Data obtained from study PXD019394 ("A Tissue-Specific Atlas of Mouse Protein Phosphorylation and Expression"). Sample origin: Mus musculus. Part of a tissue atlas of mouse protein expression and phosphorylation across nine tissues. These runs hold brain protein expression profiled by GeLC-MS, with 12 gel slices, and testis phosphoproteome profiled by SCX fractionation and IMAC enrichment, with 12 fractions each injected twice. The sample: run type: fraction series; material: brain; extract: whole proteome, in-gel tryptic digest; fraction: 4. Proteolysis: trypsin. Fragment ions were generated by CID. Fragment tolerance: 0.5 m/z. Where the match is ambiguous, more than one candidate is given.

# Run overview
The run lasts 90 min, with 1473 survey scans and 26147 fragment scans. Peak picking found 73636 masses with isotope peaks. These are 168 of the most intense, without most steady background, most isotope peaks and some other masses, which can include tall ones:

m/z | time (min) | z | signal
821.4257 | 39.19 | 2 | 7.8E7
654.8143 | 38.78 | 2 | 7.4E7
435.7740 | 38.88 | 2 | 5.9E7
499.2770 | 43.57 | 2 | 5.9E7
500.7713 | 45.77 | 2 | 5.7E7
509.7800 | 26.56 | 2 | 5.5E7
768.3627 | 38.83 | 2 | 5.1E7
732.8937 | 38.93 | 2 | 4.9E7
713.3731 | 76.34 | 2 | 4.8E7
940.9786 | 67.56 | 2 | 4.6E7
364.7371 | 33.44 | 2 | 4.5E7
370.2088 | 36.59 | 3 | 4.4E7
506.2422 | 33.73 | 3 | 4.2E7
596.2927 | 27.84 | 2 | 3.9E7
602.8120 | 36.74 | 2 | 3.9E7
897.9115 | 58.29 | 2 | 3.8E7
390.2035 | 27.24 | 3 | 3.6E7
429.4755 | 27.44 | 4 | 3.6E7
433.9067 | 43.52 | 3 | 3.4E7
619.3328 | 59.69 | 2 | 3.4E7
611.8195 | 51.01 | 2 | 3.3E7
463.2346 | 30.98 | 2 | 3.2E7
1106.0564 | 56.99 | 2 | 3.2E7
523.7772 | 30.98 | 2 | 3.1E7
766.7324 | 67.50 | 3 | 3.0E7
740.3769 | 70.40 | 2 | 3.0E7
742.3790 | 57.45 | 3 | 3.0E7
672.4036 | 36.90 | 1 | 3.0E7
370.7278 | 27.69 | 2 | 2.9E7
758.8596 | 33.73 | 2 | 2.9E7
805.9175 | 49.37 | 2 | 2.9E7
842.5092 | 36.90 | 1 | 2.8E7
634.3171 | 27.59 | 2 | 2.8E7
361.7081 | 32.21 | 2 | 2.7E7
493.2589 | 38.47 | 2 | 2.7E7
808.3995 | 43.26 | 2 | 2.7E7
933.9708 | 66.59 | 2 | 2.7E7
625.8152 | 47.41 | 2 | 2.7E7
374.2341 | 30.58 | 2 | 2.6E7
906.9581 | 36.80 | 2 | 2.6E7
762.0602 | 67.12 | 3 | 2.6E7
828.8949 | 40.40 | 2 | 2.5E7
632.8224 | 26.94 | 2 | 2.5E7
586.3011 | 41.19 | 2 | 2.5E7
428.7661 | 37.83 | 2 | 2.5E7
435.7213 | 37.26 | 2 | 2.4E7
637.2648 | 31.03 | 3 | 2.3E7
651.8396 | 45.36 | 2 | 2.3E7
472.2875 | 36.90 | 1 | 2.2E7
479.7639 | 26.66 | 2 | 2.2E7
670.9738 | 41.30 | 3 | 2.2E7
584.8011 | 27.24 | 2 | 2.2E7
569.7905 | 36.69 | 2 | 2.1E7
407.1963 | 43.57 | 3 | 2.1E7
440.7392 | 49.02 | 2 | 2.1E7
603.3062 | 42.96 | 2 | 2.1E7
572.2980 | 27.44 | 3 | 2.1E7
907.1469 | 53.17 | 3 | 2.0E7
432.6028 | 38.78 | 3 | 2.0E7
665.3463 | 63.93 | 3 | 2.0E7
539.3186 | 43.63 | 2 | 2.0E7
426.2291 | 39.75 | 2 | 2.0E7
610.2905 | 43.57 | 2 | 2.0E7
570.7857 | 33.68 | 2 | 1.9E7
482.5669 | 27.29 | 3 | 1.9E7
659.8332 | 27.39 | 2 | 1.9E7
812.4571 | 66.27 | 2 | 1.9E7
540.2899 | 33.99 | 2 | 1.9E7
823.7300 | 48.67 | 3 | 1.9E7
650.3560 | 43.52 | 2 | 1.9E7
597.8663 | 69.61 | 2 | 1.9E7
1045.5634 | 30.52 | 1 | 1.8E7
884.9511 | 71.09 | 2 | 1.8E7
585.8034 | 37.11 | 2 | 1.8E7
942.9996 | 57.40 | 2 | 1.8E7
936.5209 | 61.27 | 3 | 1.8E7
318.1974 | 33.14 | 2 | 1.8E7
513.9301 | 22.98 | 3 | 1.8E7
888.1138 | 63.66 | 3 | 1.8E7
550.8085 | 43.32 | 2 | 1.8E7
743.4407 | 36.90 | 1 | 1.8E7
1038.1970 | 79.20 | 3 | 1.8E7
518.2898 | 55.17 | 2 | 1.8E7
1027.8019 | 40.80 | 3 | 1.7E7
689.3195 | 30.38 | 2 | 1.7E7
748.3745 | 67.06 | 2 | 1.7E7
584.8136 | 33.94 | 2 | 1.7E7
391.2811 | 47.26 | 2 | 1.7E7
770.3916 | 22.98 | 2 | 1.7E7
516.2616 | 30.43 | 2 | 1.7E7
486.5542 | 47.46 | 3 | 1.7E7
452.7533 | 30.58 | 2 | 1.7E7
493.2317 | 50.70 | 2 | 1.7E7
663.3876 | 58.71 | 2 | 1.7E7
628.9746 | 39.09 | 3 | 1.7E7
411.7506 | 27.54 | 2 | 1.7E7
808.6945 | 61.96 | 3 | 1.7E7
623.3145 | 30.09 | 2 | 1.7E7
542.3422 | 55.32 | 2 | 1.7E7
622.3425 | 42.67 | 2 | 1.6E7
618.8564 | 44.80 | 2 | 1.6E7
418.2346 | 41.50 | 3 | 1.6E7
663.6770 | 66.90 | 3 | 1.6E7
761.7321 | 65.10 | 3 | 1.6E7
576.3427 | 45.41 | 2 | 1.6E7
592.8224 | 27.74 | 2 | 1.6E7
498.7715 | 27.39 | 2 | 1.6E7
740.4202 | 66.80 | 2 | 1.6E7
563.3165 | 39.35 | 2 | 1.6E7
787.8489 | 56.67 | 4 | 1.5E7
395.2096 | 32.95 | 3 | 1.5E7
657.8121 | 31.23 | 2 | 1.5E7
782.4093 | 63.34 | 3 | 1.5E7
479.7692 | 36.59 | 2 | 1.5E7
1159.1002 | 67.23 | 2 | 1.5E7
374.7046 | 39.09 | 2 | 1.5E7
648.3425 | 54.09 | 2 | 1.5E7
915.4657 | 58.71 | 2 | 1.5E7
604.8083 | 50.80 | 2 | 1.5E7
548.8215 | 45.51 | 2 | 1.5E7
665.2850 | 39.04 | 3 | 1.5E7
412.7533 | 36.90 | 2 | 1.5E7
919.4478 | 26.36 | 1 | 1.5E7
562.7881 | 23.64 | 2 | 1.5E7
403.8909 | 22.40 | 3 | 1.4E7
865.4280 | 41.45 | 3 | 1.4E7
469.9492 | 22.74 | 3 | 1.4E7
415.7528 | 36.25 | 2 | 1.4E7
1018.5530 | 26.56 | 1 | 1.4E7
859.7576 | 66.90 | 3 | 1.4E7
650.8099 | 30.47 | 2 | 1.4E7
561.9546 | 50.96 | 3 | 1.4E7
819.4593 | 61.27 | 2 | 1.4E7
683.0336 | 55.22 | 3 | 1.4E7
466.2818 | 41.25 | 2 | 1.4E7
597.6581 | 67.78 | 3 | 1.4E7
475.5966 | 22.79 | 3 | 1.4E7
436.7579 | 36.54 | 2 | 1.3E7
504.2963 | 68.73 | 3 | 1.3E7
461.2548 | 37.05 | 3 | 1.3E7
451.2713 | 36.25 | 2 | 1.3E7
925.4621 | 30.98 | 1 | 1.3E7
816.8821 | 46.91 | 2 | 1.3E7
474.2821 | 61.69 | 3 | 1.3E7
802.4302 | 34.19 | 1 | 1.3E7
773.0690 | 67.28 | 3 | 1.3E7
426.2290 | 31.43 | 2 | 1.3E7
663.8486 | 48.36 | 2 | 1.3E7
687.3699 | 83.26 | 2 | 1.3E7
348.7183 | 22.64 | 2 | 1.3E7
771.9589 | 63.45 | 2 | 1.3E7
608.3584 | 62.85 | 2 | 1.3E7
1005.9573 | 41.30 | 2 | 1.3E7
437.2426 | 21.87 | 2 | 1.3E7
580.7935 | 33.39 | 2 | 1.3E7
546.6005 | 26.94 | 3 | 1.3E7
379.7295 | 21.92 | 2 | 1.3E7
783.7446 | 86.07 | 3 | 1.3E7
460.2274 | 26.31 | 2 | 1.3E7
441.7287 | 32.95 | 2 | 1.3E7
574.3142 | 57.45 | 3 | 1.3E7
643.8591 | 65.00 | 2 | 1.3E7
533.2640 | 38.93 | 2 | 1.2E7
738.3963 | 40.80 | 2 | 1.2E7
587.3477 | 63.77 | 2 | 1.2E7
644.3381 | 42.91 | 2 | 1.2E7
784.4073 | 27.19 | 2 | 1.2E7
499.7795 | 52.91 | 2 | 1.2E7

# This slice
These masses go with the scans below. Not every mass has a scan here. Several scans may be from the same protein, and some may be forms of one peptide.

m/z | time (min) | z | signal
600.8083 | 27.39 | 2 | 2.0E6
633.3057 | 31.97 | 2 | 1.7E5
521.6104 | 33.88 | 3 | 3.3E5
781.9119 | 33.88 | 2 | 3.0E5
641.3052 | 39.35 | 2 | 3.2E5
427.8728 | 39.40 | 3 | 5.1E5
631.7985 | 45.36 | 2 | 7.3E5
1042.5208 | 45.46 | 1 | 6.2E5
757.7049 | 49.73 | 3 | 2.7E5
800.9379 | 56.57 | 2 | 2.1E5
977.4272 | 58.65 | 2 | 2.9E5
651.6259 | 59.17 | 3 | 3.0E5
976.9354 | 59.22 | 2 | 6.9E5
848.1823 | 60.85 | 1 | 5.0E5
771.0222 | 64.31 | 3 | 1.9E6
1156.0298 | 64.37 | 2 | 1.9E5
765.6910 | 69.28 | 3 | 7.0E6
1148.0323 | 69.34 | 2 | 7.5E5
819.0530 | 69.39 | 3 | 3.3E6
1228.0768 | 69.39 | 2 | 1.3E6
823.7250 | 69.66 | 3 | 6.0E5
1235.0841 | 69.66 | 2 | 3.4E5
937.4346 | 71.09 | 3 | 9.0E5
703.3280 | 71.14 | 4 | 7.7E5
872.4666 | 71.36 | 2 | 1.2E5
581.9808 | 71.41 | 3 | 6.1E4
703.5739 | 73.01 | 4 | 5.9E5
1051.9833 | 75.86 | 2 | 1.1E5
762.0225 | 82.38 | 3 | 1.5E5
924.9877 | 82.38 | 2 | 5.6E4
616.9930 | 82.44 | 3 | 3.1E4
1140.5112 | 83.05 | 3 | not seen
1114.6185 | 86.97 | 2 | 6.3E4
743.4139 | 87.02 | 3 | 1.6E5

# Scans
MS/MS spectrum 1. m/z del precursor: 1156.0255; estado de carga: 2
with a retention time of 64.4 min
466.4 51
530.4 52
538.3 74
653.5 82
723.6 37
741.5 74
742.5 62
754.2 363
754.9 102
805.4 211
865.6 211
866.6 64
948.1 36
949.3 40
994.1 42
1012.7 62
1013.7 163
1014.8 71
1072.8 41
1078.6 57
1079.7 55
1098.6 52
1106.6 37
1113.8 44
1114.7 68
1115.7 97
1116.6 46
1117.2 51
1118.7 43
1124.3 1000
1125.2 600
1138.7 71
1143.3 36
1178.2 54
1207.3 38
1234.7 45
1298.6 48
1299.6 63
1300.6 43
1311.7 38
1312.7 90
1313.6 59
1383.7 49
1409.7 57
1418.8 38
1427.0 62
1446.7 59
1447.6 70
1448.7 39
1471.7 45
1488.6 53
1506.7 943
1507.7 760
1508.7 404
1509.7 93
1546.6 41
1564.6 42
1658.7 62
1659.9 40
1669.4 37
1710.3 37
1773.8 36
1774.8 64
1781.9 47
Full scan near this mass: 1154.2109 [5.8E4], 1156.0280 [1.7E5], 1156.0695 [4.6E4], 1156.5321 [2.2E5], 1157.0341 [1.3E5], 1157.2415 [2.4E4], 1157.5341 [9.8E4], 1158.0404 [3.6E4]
Ion assignments: 538.3 y4; 653.5 y5 +D; 865.6 y7 +PD; 1312.7 y10 +YHF; 1409.7 y11 +P; 1506.7 y12 +P; 754.2 y12++; 1781.9 y14 +C[+57.0215]D; 948.1 y15++ +L; 530.4 b5; 805.4 b7 +C[+57.0215]D; 1299.6 b11; 1446.7 b12 +F; 1658.7 b14 +PD; 1773.8 b15 +D; 866.6 y7 iso1; 1300.6 b11 iso1; 1313.6 y10 iso1; 1507.7 y12 iso1; 1659.9 b14 iso1
Best match: GM[+15.9949]VLLC[+57.0215]DPPYHFPDDLSYR, probability 99%
From: Contactin-1 (Cntn1, P12960)

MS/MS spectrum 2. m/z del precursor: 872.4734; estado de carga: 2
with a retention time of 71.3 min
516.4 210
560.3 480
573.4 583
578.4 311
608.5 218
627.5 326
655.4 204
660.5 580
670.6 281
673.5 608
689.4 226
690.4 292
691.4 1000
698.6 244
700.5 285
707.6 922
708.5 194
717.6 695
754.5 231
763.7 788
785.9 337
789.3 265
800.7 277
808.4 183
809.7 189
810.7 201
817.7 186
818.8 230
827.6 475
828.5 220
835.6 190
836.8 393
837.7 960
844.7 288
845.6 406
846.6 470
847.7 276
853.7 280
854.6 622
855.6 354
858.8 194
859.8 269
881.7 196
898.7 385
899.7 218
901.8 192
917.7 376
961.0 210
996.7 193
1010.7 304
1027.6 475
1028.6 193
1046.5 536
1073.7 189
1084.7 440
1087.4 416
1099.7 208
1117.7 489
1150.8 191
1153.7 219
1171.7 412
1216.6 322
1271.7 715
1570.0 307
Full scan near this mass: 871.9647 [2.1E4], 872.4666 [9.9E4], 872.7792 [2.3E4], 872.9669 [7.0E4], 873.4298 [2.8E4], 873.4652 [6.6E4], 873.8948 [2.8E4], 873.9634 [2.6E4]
Ion assignments: 516.4 y4; 573.4 y5 +G; 660.5 y6 +S; 717.6 y7 +G; 846.6 y8 +E; 917.7 y9 +A; 1046.5 y10 +E; 1117.7 y11 +A; 1216.6 y12 +V; 763.7 y15++ +PLV; 627.5 b6; 698.6 b7 +A; 827.6 b8 +E; 898.7 b9 +A; 1027.6 b10 +E; 1084.7 b11 +G; 1171.7 b12 +S; 1570.0 b16; 700.5 y7-NH3; 1099.7 y11-H2O; 1153.7 b12-H2O; 670.6 a7; 828.5 b8 iso1; 847.7 y8 iso1; 899.7 b9 iso1
Best match: AFPLVVAEAEGSGDLLR, probability 90%
From: Transmembrane protein 132E (Tmem132e, Q6IEE6)

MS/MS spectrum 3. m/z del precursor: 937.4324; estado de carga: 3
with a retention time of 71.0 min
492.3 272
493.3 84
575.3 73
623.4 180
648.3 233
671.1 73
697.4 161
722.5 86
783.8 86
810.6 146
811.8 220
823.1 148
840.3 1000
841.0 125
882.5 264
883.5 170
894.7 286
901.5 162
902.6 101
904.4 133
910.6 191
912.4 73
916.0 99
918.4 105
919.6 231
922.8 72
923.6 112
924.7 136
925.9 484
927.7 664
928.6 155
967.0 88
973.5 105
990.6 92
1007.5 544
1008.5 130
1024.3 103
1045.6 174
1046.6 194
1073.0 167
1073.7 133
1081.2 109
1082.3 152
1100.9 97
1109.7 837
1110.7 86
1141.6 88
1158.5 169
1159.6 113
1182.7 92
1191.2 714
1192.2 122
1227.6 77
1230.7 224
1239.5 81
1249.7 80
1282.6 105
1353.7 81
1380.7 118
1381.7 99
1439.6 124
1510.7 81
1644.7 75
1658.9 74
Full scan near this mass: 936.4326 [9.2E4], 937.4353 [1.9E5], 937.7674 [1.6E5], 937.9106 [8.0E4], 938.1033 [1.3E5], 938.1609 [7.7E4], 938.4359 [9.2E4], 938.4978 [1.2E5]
Ion assignments: 648.3 y5; 910.6 y7 +FD; 1007.5 y8 +P; 1282.6 y10 +FK; 1353.7 y11 +A; 967.0 y16++; 1024.3 y17++ +N; 1081.2 y18++ +N; 1109.7 y19++ +G; 1191.2 y20++ +Y; 840.3 y21+++ +H; 894.7 y22+++ +Y; 623.4 b10++; 1239.5 b21++; 575.3 b4-H2O; 1227.6 b10-H2O; 671.1 b11-H2O++; 1510.7 b13-H2O; 1658.9 b14-NH3; 1230.7 b21-H2O++; 783.8 y13++ or b20+++; 1082.3 b9 or b18++; 1008.5 y8 iso1
Best match: EYHYGNNFGYIVAFKPFDGEEWK, probability 99%
From: Contactin-1 (Cntn1, P12960)

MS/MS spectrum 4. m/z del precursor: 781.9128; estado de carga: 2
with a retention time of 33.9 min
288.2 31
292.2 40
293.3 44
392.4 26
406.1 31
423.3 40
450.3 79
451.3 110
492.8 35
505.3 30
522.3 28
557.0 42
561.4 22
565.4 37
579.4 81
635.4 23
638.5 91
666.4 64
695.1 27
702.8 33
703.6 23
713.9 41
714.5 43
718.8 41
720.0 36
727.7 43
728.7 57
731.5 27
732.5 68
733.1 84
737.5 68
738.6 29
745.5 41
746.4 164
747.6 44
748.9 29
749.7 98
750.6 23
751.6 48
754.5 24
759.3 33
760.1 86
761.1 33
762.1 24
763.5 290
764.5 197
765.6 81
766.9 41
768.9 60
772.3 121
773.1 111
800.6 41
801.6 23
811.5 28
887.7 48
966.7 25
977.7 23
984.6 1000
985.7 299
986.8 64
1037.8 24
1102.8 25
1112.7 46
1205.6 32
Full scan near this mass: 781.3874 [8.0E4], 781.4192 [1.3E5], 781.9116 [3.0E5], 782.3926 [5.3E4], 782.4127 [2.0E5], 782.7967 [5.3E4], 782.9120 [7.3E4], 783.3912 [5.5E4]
Ion assignments: 800.6 y7; 887.7 y8 +S; 984.6 y9 +P; 1112.7 y10 +K; 638.5 y11++ +Y; 731.5 y13++ +GE; 288.2 b3 +TGE; 451.3 b4 +Y; 579.4 b5 +K; 763.5 b7 +PS; 966.7 y9-H2O; 561.4 b5-H2O; 746.4 b7-NH3; 423.3 a4; 747.6 b7-NH3 iso1; 801.6 y7 iso1; 985.7 y9 iso1
Best match: TGEYKPSPVNTLTR, probability 99%
From: Protocadherin 7 (Pcdh7, A0A0A6YY83)

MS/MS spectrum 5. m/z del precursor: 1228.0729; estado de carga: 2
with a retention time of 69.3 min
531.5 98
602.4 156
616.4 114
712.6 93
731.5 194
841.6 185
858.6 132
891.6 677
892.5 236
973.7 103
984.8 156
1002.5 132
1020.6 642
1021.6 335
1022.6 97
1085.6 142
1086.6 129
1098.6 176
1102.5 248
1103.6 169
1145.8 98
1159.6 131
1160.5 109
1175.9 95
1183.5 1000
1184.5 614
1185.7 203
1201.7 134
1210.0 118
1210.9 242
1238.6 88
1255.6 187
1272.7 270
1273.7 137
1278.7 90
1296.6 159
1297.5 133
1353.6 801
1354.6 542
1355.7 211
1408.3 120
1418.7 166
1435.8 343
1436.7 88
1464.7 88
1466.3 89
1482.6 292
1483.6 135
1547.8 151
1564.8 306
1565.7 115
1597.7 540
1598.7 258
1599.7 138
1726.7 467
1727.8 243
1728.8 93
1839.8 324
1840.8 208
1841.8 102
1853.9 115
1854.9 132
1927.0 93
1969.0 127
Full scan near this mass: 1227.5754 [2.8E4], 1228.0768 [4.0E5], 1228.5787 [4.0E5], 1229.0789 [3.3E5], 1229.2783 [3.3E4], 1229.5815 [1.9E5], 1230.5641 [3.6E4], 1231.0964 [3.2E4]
Ion assignments: 531.5 y4; 602.4 y5 +A; 731.5 y6 +E; 891.6 y7 +C[+57.0215]; 1020.6 y8 +E; 1183.5 y9 +Y; 1296.6 y10 +L; 1353.6 y11 +G; 1482.6 y12 +E; 1597.7 y13 +D; 1726.7 y14 +E; 1839.8 y15 +L; 616.4 b5; 858.6 b7 +LE; 973.7 b8 +D; 1102.5 b9 +E; 1159.6 b10 +G; 1272.7 b11 +L; 1435.8 b12 +Y; 1564.8 b13 +E; 1853.9 b15 +C[+57.0215]E; 1002.5 y8-H2O; 1278.7 y10-H2O; 1464.7 y12-H2O; 712.6 b6-NH3; 841.6 b7-NH3; 1085.6 b9-NH3; 1255.6 b11-NH3; 1418.7 b12-NH3; 1547.8 b13-NH3; 892.5 y7 iso1; 1021.6 y8 iso1; 1103.6 b9 iso1; 1160.5 b10 iso1; 1184.5 y9 iso1; 1273.7 b11 iso1; 1297.5 y10 iso1; 1354.6 y11 iso1; 1436.7 b12 iso1; 1483.6 y12 iso1; 1565.7 b13 iso1; 1598.7 y13 iso1; 1727.8 y14 iso1; 1840.8 y15 iso1; 1854.9 b15 iso1
Best match: IFNIQLEDEGLYEC[+57.0215]EAENIR, probability 99%
From: Contactin-1 (Cntn1, P12960)

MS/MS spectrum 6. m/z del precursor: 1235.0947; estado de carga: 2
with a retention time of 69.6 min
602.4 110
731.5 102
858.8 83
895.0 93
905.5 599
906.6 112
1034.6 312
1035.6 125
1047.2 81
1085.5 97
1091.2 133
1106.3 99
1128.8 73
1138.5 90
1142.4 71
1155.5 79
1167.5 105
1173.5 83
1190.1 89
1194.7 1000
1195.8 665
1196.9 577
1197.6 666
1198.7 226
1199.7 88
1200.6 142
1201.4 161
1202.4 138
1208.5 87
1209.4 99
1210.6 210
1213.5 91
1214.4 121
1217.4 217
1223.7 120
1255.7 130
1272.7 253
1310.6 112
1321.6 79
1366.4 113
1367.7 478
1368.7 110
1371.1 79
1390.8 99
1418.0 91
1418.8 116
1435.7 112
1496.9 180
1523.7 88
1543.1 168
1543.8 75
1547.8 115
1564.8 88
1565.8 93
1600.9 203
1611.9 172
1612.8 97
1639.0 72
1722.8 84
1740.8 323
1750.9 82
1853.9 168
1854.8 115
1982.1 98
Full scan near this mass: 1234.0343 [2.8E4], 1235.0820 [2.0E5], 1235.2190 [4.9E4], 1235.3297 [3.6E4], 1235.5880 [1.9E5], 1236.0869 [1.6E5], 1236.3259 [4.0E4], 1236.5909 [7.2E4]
Against scan 5, this peptide measures about 14.04 Da heavier. The peaks in common include scan 5's b11, b12, b13, y5 and y6. Shifted by that mass: scan 5's y7 to 905.5, y8 to 1034.6, y9 to 1197.6, y10 to 1310.6, y11 to 1367.7.
Ion assignments: 602.4 y5; 731.5 y6 +E; 905.5 y7 +C[+71.0371]; 1034.6 y8 +E; 1197.6 y9 +Y; 1310.6 y10 +L; 1367.7 y11 +G; 1496.9 y12 +E; 1611.9 y13 +D; 1740.8 y14 +E; 1853.9 y15 +L; 1982.1 y16 +Q; 1272.7 b11; 1435.7 b12 +Y; 1564.8 b13 +E; 1722.8 y14-H2O; 1255.7 b11-NH3; 1418.8 b12-NH3; 1547.8 b13-NH3; 906.6 y7 iso1; 1035.6 y8 iso1; 1198.7 y9 iso1; 1368.7 y11 iso1; 1565.8 b13 iso1; 1612.8 y13 iso1; 1854.8 y15 iso1
Best match: IFNIQLEDEGLYEC[+71.0371]EAENIR, probability 90%
From: Contactin-1 (Cntn1, P12960)

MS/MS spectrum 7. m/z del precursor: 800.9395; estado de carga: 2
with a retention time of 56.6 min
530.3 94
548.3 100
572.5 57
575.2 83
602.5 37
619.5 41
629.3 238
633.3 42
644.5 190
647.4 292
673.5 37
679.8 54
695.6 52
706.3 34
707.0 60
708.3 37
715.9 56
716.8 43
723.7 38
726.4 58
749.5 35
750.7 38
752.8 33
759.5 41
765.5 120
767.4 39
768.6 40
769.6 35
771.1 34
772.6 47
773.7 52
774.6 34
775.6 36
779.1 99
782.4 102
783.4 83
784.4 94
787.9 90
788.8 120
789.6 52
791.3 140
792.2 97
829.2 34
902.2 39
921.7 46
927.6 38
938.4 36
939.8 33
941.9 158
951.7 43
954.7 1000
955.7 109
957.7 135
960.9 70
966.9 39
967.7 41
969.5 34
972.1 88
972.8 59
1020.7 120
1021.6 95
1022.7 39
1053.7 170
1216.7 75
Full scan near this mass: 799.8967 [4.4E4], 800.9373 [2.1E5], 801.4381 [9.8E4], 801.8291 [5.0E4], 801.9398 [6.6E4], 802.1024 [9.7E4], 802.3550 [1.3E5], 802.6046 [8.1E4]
Ion assignments: 644.5 y6; 954.7 y9 +PNV; 1053.7 y10 +V; 1216.7 y11 +Y; 715.9 y13++ +TL; 765.5 y14++ +V; 548.3 b5; 647.4 b6 +V; 957.7 b9 +PNV; 619.5 a6; 530.3 y5-NH3 or b5-H2O; 955.7 y9 iso1
Best match: AVTLYVPNVPEGSVR, probability 90%
From: Rab GTPase-activating protein 1-like (Rabgap1l, A6H6A9)

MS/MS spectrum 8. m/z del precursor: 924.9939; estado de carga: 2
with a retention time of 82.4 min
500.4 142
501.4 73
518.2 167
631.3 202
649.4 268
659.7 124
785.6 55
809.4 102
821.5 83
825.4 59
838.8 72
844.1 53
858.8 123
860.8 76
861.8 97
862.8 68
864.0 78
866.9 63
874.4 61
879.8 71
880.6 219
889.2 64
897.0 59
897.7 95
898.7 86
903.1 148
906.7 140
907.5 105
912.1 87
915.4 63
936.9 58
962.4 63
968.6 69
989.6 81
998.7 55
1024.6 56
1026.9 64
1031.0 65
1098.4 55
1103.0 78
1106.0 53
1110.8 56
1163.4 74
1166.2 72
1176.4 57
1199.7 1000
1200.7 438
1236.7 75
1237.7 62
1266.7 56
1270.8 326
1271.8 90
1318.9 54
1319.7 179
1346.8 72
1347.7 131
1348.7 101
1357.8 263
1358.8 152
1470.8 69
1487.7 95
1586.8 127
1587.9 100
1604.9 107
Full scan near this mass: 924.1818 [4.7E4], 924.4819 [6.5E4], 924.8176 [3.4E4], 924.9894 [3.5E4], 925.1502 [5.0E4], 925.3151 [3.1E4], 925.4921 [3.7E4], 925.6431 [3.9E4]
Ion assignments: 989.6 y8; 1199.7 y10 +PL; 1270.8 y11 +A; 1357.8 y12 +S; 1470.8 y13 +L; 785.6 y14++ +V; 649.4 b6; 1319.7 b12; 1604.9 b14 +WV; 631.3 b6-H2O; 1487.7 b13-H2O; 1586.8 b14-H2O; 1200.7 y10 iso1; 1271.8 y11 iso1; 1358.8 y12 iso1; 1587.9 b14-H2O iso1
Best match: YDVLSAPLEMTVWVPK with an M+1 precursor, probability 99%
From: Transmembrane protein 132E (Tmem132e, Q6IEE6)

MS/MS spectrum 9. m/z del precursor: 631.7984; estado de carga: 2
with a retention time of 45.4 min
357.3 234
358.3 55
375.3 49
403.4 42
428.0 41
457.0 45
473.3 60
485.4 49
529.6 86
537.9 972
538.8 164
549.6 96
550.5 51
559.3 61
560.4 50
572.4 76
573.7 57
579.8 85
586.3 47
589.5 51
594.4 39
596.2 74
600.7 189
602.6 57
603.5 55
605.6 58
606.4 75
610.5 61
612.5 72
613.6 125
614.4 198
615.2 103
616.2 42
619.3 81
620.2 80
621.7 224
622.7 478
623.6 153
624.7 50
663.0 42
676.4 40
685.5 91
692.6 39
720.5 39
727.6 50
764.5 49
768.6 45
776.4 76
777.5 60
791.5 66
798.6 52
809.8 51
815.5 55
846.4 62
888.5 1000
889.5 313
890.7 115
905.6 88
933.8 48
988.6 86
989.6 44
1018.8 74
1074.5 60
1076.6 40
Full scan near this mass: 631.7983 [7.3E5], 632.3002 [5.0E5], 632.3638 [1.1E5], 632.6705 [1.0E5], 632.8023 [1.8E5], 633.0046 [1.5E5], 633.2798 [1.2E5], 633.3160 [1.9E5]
Ion assignments: 589.5 y5; 791.5 y7 +SD; 888.5 y8 +P; 1074.5 y9 +W; 537.9 y9++; 375.3 b3 +TSW; 559.3 b5 +PS; 357.3 b3-H2O; 622.7 p-H2O++; 358.3 b3-H2O iso1; 889.5 y8 iso1
Best match: TSWPSDLEEAK, probability 95%
From: Exportin-5 (Xpo5, Q924C1)

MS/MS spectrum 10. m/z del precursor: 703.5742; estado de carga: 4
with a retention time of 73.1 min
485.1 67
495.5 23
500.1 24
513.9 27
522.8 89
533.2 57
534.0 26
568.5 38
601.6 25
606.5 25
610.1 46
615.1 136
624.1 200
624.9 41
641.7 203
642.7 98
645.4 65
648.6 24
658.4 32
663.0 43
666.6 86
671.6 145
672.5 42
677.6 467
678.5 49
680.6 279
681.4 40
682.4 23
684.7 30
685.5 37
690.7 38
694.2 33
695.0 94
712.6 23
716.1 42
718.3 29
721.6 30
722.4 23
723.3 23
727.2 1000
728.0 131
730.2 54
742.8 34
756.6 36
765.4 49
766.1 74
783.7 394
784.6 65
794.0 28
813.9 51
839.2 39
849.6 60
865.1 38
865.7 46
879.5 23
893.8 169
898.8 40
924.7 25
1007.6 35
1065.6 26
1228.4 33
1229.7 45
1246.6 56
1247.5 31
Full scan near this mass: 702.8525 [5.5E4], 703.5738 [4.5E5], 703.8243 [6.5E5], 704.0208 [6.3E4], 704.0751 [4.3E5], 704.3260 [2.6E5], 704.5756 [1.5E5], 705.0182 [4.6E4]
Ion assignments: 641.7 y10++; 677.6 y11++ +A; 727.2 y12++ +V; 783.7 y13++ +I; 522.8 y13+++; 865.1 y14++ +Y; 1246.6 b10; 624.1 b10++; 680.6 b11++ +I; 1228.4 b10-H2O; 671.6 b11-H2O++ or b11-NH3++; 893.8 y15++ or b15-H2O++; 1247.5 b10 iso1
Best match: EYHYGN[+0.9840]NFGYIVAFKPFDGEEWK, probability 50%; alternatively EYHYGNN[+0.9840]FGYIVAFKPFDGEEWK, probability 45%
From: Contactin-1 (Cntn1, P12960)

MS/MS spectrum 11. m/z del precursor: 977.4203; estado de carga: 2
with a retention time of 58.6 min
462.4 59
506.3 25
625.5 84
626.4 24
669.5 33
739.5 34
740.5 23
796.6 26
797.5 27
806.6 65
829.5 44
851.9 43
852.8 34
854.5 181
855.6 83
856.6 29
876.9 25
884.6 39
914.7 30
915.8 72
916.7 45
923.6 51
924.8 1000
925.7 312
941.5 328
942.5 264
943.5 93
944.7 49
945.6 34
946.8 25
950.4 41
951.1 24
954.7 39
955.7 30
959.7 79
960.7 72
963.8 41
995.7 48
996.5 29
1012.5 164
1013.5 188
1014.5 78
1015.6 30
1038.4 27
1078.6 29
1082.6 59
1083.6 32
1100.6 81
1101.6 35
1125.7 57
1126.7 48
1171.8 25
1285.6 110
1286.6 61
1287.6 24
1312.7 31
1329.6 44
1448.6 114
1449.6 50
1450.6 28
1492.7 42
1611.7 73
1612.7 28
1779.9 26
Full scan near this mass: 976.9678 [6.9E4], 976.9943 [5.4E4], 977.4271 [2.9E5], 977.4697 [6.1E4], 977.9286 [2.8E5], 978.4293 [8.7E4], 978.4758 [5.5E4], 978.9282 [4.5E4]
Ion assignments: 462.4 y4; 625.5 y5 +Y; 740.5 y6 +N[+0.9840]; 854.5 y7 +N; 941.5 y8 +S; 1012.5 y9 +A; 1125.7 y10 +L; 1285.6 y11 +C[+57.0215]; 1448.6 y12 +Y; 1611.7 y13 +Y; 806.6 y13++; 884.6 y15++ +GV; 506.3 b5; 669.5 b6 +Y; 829.5 b7 +C[+57.0215]; 942.5 b8 +L; 1013.5 b9 +A; 1100.6 b10 +S; 1329.6 b12 +NN[+0.9840]; 1492.7 b13 +Y; 1779.9 b16 +GMV; 1082.6 b10-H2O; 1312.7 b12-NH3; 626.4 y5 iso1; 855.6 y7 iso1; 943.5 b8 iso1; 1014.5 b9 iso1; 1083.6 b10-H2O iso1; 1101.6 b10 iso1; 1126.7 y10 iso1; 1286.6 y11 iso1; 1449.6 y12 iso1; 1612.7 y13 iso1
Best match: DAGVYYC[+57.0215]LASNN[+0.9840]YGMVR, probability 80%; alternatively DAGVYYC[+57.0215]LASN[+0.9840]NYGMVR, probability 20%
From: Contactin-1 (Cntn1, P12960)

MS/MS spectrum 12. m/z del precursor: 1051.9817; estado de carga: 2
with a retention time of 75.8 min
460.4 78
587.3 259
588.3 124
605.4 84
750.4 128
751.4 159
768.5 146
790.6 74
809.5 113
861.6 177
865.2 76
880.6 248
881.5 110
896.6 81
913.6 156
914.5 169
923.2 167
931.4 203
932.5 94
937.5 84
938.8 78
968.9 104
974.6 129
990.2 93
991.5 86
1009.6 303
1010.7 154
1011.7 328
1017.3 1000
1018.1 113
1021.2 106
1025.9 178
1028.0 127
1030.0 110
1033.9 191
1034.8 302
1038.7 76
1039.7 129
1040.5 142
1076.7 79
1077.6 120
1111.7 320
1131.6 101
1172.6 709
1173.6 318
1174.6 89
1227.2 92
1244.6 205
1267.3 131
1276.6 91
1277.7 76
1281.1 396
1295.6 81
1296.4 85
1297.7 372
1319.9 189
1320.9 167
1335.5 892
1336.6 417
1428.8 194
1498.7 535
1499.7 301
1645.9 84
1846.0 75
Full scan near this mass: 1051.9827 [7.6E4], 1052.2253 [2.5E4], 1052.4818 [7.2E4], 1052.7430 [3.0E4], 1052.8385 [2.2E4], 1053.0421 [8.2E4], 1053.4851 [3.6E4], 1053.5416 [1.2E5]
Ion assignments: 809.5 y7; 880.6 y8 +A; 1009.6 y9 +E; 1172.6 y10 +Y; 1335.5 y11 +Y; 1498.7 y12 +Y; 605.4 b5; 768.5 b6 +Y; 931.4 b7 +Y; 991.5 y9-H2O; 587.3 b5-H2O; 750.4 b6-H2O; 751.4 b6-NH3; 913.6 b7-H2O; 914.5 b7-NH3; 1076.7 b8-H2O; 1276.6 b10-H2O; 881.5 y8 iso1; 932.5 b7 iso1; 1010.7 y9 iso1; 1173.6 y10 iso1; 1336.6 y11 iso1; 1499.7 y12 iso1
Best match: ETFNLYYYEADFDLATK, probability 90%
From: Ephrin type-B receptor 2 (Ephb2, P54763)

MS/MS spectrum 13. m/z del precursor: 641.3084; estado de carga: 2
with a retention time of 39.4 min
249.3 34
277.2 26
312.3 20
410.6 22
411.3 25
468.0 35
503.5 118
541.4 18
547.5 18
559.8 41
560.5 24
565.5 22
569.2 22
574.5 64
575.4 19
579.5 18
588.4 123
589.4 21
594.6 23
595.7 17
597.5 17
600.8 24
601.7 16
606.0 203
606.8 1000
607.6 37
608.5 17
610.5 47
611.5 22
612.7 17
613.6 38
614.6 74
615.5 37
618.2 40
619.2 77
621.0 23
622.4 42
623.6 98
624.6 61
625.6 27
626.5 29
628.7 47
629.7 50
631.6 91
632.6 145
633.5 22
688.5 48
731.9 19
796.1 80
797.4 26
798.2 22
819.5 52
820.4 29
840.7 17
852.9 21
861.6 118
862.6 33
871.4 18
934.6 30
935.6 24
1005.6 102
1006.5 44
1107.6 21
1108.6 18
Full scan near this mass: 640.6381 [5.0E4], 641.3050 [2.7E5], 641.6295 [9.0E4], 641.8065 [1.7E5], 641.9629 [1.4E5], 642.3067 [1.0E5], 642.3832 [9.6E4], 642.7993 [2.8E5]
Ion assignments: 312.3 y2 +HR; 411.3 y3 +V; 574.5 y4 +Y; 688.5 y5 +N; 819.5 y6 +M; 934.6 y7 +D; 1005.6 y8 +A; 503.5 y8++; 277.2 b2 +YL; 871.4 b7; 1107.6 b9 +VH; 249.3 a2; 632.6 p-H2O++; 575.4 y4 iso1; 820.4 y6 iso1; 1006.5 y8 iso1; 1108.6 b9 iso1
Best match: YLADMNYVHR, probability 99%
From: Ephrin type-B receptor 2 (Ephb2, P54763)

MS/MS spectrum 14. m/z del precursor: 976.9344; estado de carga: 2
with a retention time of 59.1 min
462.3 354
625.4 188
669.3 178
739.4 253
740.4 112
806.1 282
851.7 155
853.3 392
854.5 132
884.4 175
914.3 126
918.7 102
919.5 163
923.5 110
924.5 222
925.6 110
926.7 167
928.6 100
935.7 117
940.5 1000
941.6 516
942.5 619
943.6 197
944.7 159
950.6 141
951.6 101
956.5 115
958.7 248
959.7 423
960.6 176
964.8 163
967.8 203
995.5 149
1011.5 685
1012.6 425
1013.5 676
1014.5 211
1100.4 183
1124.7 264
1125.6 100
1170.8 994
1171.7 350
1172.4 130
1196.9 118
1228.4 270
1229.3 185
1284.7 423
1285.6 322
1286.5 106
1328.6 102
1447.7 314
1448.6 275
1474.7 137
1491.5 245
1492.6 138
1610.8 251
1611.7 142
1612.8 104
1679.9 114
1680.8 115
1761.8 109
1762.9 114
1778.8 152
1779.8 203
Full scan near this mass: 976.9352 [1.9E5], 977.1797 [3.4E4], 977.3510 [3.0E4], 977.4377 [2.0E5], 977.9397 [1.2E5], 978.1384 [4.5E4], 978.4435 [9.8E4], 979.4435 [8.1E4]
Ion assignments: 462.3 y4; 625.4 y5 +Y; 739.4 y6 +N; 853.3 y7 +N; 940.5 y8 +S; 1011.5 y9 +A; 1124.7 y10 +L; 1284.7 y11 +C[+57.0215]; 1447.7 y12 +Y; 1610.8 y13 +Y; 806.1 y13++; 919.5 y16++ +AGV; 669.3 b6; 942.5 b8 +C[+57.0215]L; 1013.5 b9 +A; 1100.4 b10 +S; 1328.6 b12 +NN; 1778.8 b16; 924.5 b8-H2O; 995.5 b9-H2O; 1474.7 b13-NH3; 1761.8 b16-NH3; 740.4 y6 iso1; 925.6 b8-H2O iso1; 941.6 y8 iso1; 943.6 b8 iso1; 1012.6 y9 iso1; 1014.5 b9 iso1; 1125.6 y10 iso1; 1285.6 y11 iso1; 1448.6 y12 iso1; 1611.7 y13 iso1; 1762.9 b16-NH3 iso1; 1779.8 b16 iso1
Best match: DAGVYYC[+57.0215]LASNNYGMVR, probability 99%
From: Contactin-1 (Cntn1, P12960)

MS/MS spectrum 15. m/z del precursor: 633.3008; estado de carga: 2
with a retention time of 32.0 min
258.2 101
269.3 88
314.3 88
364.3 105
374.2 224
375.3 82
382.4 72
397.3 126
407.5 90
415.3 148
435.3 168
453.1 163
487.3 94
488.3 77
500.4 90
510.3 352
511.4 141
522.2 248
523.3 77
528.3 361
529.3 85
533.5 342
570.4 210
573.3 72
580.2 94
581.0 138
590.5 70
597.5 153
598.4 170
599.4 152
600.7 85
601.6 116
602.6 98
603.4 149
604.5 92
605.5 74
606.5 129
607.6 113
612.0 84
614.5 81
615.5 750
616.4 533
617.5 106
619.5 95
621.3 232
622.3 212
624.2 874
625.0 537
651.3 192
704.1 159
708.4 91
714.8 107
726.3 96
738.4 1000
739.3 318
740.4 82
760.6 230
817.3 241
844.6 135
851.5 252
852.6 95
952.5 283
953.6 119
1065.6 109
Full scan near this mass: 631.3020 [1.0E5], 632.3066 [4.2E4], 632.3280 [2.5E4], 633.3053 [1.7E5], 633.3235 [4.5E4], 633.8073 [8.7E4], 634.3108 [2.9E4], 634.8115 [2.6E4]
Ion assignments: 435.3 y3 +C[+57.0215]QK; 522.2 y4 +S; 651.3 y5 +E; 738.4 y6 +S; 851.5 y7 +I; 952.5 y8 +T; 1065.6 y9 +L; 533.5 y9++; 314.3 b3 +AEL; 415.3 b4 +T; 528.3 b5 +I; 615.5 b6 +S; 397.3 b4-H2O; 510.3 b5-H2O; 624.2 p-H2O++; 511.4 b5-H2O iso1; 523.3 y4 iso1; 529.3 b5 iso1; 739.3 y6 iso1; 852.6 y7 iso1; 953.6 y8 iso1
Best match: AELTISESC[+57.0215]QK, probability 90%
From: Transmembrane protein 132E (Tmem132e, Q6IEE6)

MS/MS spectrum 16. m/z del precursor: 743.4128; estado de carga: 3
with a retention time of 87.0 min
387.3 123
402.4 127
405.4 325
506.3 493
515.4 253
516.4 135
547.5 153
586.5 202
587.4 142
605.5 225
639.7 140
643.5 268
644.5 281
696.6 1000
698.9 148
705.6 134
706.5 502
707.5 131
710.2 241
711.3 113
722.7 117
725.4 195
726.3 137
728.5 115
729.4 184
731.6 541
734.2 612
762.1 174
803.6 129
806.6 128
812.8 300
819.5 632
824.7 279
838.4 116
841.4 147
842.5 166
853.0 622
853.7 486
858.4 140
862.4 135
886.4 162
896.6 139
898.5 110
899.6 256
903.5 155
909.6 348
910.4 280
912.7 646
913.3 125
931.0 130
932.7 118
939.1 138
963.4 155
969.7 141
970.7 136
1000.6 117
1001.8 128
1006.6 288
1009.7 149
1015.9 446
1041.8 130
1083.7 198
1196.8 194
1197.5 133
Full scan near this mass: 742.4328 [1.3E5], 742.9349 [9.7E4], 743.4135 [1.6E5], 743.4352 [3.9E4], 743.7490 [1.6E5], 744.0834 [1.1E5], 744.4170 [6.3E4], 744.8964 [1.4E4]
Ion assignments: 405.4 y3 +EEK; 506.3 y4 +T; 605.5 y5 +V; 706.5 y6 +T; 819.5 y7 +L; 932.7 y8 +L; 1015.9 y19++; 896.6 b9; 1009.7 b10 +L; 705.6 b14++; 762.1 b15++ +L; 812.8 b16++ +T; 862.4 b17++ +V; 912.7 b18++ +T; 1041.8 b20++ +EE; 387.3 y3-H2O; 696.6 b14-H2O++; 853.0 b17-H2O++; 707.5 y6 iso1
Best match: VVSPLTEAVLGETLLTVTEEK, probability 99%
From: Transmembrane protein 132E (Tmem132e, Q6IEE6)

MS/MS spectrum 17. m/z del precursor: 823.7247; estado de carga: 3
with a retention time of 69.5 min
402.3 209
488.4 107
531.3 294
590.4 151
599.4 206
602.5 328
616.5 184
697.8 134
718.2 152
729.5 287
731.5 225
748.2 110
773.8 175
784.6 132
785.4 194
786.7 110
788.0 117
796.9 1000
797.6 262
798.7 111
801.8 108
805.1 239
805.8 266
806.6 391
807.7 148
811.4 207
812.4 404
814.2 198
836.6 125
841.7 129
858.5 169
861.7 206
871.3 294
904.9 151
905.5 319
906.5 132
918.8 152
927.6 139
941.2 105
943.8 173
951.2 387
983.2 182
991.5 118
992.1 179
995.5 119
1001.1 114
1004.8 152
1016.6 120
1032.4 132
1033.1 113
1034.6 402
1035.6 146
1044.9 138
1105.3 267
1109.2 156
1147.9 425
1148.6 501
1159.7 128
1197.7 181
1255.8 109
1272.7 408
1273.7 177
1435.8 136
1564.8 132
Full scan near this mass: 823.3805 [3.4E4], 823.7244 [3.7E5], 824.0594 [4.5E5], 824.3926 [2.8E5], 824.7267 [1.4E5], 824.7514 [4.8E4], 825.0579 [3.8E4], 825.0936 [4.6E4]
Same neutral mass as scan 6, in a different charge state and at about the same time. Shared peaks include scan 6's b11, b12, b13, y5, y6, y7, y8 and y9.
Ion assignments: 402.3 y3 +NIR; 531.3 y4 +E; 602.5 y5 +A; 731.5 y6 +E; 905.5 y7 +C[+71.0371]; 1034.6 y8 +E; 1197.7 y9 +Y; 806.6 y13++; 871.3 y14++ +E; 927.6 y15++ +L; 991.5 y16++ +Q; 1105.3 y18++ +NI; 488.4 b4; 616.5 b5 +Q; 729.5 b6 +L; 858.5 b7 +E; 1159.7 b10 +DEG; 1272.7 b11 +L; 1435.8 b12 +Y; 1564.8 b13 +E; 1147.9 b19++; 599.4 b5-NH3 or y9++; 906.5 y7 iso1; 1035.6 y8 iso1; 1273.7 b11 iso1
Best match: IFNIQLEDEGLYEC[+71.0371]EAENIR, probability 90%
From: Contactin-1 (Cntn1, P12960)

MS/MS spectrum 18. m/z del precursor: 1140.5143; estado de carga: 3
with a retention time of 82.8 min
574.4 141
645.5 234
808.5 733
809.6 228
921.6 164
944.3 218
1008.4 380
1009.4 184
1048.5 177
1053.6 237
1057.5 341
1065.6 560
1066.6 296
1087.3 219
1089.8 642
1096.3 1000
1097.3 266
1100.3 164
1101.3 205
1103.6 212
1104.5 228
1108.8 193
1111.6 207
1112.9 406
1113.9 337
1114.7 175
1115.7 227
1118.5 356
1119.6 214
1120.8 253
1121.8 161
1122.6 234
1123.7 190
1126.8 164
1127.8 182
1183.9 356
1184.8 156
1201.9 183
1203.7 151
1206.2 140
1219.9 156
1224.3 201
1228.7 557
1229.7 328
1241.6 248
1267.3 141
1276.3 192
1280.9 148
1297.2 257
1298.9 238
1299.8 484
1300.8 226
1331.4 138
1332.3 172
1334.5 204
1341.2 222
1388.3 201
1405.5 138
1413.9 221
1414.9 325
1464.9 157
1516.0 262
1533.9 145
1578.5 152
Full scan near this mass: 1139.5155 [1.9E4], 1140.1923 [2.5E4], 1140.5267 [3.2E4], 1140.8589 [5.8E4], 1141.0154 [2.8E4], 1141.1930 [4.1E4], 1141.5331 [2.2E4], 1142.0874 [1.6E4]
Ion assignments: 574.4 y5; 645.5 y6 +A; 808.5 y7 +Y; 921.6 y8 +I; 1065.6 y10 +GS; 1228.7 y11 +Y; 1299.8 y12 +A; 1413.9 y13 +N; 944.3 y17++; 1008.4 y18++ +Q[+0.9840]; 1089.8 y19++ +Y; 1183.9 y21++ +GM; 1219.9 y22++ +A; 1341.2 y24++ +EN; 1414.9 y25++ +F; 1053.6 b9; 1241.6 b11 +GM; 1096.3 b19++; 1388.3 b24++; 1332.3 y24-H2O++; 809.6 y7 iso1; 1066.6 y10 iso1; 1229.7 y11 iso1; 1300.8 y12 iso1
Best match: LYDVTFENAGMYQ[+0.9840]C[+57.0215]IAENAYGSIYANAELK, probability 40%; alternatively LYDVTFENAGMYQC[+57.0215]IAEN[+0.9840]AYGSIYANAELK, probability 25%; alternatively LYDVTFEN[+0.9840]AGMYQC[+57.0215]IAENAYGSIYANAELK, probability 10%
From: Contactin-1 (Cntn1, P12960), if the peptide is right

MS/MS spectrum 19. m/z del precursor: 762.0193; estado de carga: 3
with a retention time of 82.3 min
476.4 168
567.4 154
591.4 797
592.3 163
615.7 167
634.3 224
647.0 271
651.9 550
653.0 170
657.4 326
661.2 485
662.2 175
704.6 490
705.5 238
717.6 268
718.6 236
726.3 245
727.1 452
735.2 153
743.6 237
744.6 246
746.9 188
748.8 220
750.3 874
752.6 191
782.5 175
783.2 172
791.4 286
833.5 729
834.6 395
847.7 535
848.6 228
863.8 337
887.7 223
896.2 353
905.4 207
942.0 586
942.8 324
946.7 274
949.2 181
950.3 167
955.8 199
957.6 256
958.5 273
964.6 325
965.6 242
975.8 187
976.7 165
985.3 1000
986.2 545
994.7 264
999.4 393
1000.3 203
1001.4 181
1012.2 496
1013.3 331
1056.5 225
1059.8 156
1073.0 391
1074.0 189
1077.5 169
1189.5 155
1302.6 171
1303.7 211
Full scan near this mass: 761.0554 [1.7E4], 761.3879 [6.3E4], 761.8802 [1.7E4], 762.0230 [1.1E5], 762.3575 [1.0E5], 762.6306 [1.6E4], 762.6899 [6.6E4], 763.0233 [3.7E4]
Ion assignments: 476.4 y4; 591.4 y5 +D; 704.6 y6 +L; 833.5 y7 +E; 964.6 y8 +M; 985.3 y16++; 657.4 y16+++; 661.2 b10++; 726.3 b11++ +M; 847.7 b13++ +EL; 905.4 b14++ +D; 955.8 b15++ +T; 1012.2 b16++ +L; 717.6 b11-H2O++; 896.2 b14-H2O++; 592.3 y5 iso1; 705.5 y6 iso1; 834.6 y7 iso1; 965.6 y8 iso1
Best match: EWPQHWPDMLMELDTLSR, probability 99%
From: a variant or close relative of Exportin-5 (Xpo5, Q924C1)

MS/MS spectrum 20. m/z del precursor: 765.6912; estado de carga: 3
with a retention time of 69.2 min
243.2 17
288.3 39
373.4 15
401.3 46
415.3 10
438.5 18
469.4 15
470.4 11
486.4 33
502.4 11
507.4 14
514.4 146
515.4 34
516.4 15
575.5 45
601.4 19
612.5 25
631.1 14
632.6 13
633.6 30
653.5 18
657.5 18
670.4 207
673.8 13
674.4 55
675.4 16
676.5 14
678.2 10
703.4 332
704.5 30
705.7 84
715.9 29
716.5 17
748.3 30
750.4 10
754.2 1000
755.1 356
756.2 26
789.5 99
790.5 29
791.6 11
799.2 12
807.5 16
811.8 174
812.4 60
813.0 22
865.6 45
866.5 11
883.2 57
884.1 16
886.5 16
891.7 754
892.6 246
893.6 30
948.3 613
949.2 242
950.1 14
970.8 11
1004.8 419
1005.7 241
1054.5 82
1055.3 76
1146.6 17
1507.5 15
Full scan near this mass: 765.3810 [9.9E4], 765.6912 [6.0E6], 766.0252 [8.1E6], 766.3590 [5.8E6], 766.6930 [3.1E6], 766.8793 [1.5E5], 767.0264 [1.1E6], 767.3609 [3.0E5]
Relative to scan 1, this peptide measures about 15.98 Da lighter. The peaks in common include that scan's y7, y12++ and y15++. Shifted by that mass: that scan's b5 to 514.4, b7 to 789.5.
Ion assignments: 865.6 y7; 575.5 y9++ +HF; 705.7 y11++ +PY; 754.2 y12++ +P; 811.8 y13++ +D; 891.7 y14++ +C[+57.0215]; 948.3 y15++ +L; 1004.8 y16++ +L; 670.4 y16+++; 1054.5 y17++ +V; 703.4 y17+++; 288.3 b3 +GMV; 401.3 b4 +L; 514.4 b5 +L; 674.4 b6 +C[+57.0215]; 789.5 b7 +D; 1146.6 b10 +PPY; 715.9 b12++ +HF; 633.6 b11-H2O++; 813.0 b14-H2O++; 486.4 a5; 515.4 b5 iso1; 675.4 b6 iso1; 790.5 b7 iso1; 866.5 y7 iso1
Best match: GMVLLC[+57.0215]DPPYHFPDDLSYR, probability 99%
From: Contactin-1 (Cntn1, P12960)

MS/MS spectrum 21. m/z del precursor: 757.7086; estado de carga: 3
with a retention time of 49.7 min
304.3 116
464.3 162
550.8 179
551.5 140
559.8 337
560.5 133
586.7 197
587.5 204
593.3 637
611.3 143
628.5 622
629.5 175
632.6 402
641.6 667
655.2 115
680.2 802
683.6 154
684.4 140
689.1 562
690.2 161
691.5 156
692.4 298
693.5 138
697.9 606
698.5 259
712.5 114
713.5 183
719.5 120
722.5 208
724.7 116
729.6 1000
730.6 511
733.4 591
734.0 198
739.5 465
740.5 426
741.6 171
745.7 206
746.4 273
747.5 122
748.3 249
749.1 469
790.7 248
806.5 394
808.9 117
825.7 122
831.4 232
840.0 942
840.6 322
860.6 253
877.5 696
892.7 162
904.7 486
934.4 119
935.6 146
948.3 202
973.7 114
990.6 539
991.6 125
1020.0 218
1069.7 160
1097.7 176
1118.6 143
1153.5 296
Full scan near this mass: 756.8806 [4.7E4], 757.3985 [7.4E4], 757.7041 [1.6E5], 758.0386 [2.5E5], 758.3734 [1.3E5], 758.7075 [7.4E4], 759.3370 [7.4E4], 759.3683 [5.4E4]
Ion assignments: 464.3 y4; 593.3 y5 +E; 692.4 y6 +V; 806.5 y7 +N; 877.5 y8 +A; 990.6 y9 +I; 1153.5 y10 +Y; 304.3 b2 +RF; 1118.6 b10; 559.8 b10++; 641.6 b11++ +Y; 697.9 b12++ +I; 733.4 b13++ +A; 790.7 b14++ +N; 840.0 b15++ +V; 904.7 b16++ +E; 948.3 b17++ +S; 689.1 b12-H2O++; 724.7 b13-H2O++; 719.5 y13++ or b6; 693.5 y6 iso1
Best match: RFVSQTN[+0.9840]GNLYIANVESSDR, probability 75%; alternatively RFVSQTNGN[+0.9840]LYIANVESSDR, probability 15%; alternatively RFVSQ[+0.9840]TNGNLYIANVESSDR, probability 5%
From: Contactin-1 (Cntn1, P12960)

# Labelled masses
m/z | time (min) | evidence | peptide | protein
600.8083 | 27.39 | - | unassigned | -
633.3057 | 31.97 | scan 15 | AELTISESC[+57.0215]QK | Tmem132e
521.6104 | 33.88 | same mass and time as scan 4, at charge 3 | TGEYKPSPVNTLTR | Pcdh7
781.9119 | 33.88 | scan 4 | TGEYKPSPVNTLTR | Pcdh7
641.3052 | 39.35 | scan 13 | YLADMNYVHR | Ephb2
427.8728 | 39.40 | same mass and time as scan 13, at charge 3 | YLADMNYVHR | Ephb2
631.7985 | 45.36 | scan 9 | TSWPSDLEEAK | Xpo5
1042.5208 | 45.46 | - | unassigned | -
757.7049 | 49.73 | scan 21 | RFVSQTN[+0.9840]GNLYIANVESSDR (site uncertain) | Cntn1
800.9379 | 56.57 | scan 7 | AVTLYVPNVPEGSVR | Rabgap1l
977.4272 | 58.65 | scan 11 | DAGVYYC[+57.0215]LASNN[+0.9840]YGMVR (site uncertain) | Cntn1
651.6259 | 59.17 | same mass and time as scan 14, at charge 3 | DAGVYYC[+57.0215]LASNNYGMVR | Cntn1
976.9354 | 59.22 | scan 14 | DAGVYYC[+57.0215]LASNNYGMVR | Cntn1
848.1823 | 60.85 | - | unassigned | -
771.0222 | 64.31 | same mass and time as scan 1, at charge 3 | GM[+15.9949]VLLC[+57.0215]DPPYHFPDDLSYR | Cntn1
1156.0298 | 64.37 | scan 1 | GM[+15.9949]VLLC[+57.0215]DPPYHFPDDLSYR | Cntn1
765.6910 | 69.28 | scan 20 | GMVLLC[+57.0215]DPPYHFPDDLSYR | Cntn1
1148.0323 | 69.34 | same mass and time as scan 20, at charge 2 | GMVLLC[+57.0215]DPPYHFPDDLSYR | Cntn1
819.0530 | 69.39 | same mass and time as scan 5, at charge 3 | IFNIQLEDEGLYEC[+57.0215]EAENIR | Cntn1
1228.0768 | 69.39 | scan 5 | IFNIQLEDEGLYEC[+57.0215]EAENIR | Cntn1
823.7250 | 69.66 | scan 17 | IFNIQLEDEGLYEC[+71.0371]EAENIR | Cntn1
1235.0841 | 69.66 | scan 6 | IFNIQLEDEGLYEC[+71.0371]EAENIR | Cntn1
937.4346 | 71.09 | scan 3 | EYHYGNNFGYIVAFKPFDGEEWK | Cntn1
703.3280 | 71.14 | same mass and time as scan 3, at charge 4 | EYHYGNNFGYIVAFKPFDGEEWK | Cntn1
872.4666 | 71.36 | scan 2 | AFPLVVAEAEGSGDLLR | Tmem132e
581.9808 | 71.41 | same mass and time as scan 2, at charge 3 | AFPLVVAEAEGSGDLLR | Tmem132e
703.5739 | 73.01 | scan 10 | EYHYGN[+0.9840]NFGYIVAFKPFDGEEWK (site uncertain) | Cntn1
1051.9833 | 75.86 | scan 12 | ETFNLYYYEADFDLATK | Ephb2
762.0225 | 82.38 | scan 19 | EWPQHWPDMLMELDTLSR | a variant or close relative of Xpo5
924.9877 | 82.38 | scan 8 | YDVLSAPLEMTVWVPK with an M+1 precursor | Tmem132e
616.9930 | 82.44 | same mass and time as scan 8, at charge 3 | YDVLSAPLEMTVWVPK with an M+1 precursor | Tmem132e
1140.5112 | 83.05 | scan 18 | LYDVTFENAGMYQ[+0.9840]C[+57.0215]IAENAYGSIYANAELK (only a guess) | Cntn1, if the peptide is right
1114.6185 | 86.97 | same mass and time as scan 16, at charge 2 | VVSPLTEAVLGETLLTVTEEK | Tmem132e
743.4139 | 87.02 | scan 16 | VVSPLTEAVLGETLLTVTEEK | Tmem132e

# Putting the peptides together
- Scans 1, 3, 5, 6, 10, 11, 14, 17, 20 and 21: 5 peptides of Contactin-1 (Cntn1, P12960). These scans cover residues 108-124, 153-171, 187-206, 297-316 and 735-757 of its 1020 residues. Scan 18 may belong here too.
- Scans 2, 8, 15 and 16: 4 peptides of Transmembrane protein 132E (Tmem132e, Q6IEE6). These scans cover residues 523-538, 662-682 and 770-797 of its 1074 residues.
- Scans 9 and 19: 2 peptides of Exportin-5 (Xpo5, Q924C1) or of its close relatives.
- Scans 12 and 13: 2 peptides of Ephrin type-B receptor 2 (Ephb2, P54763). These scans cover residues 109-125 and 736-745 of its 986 residues.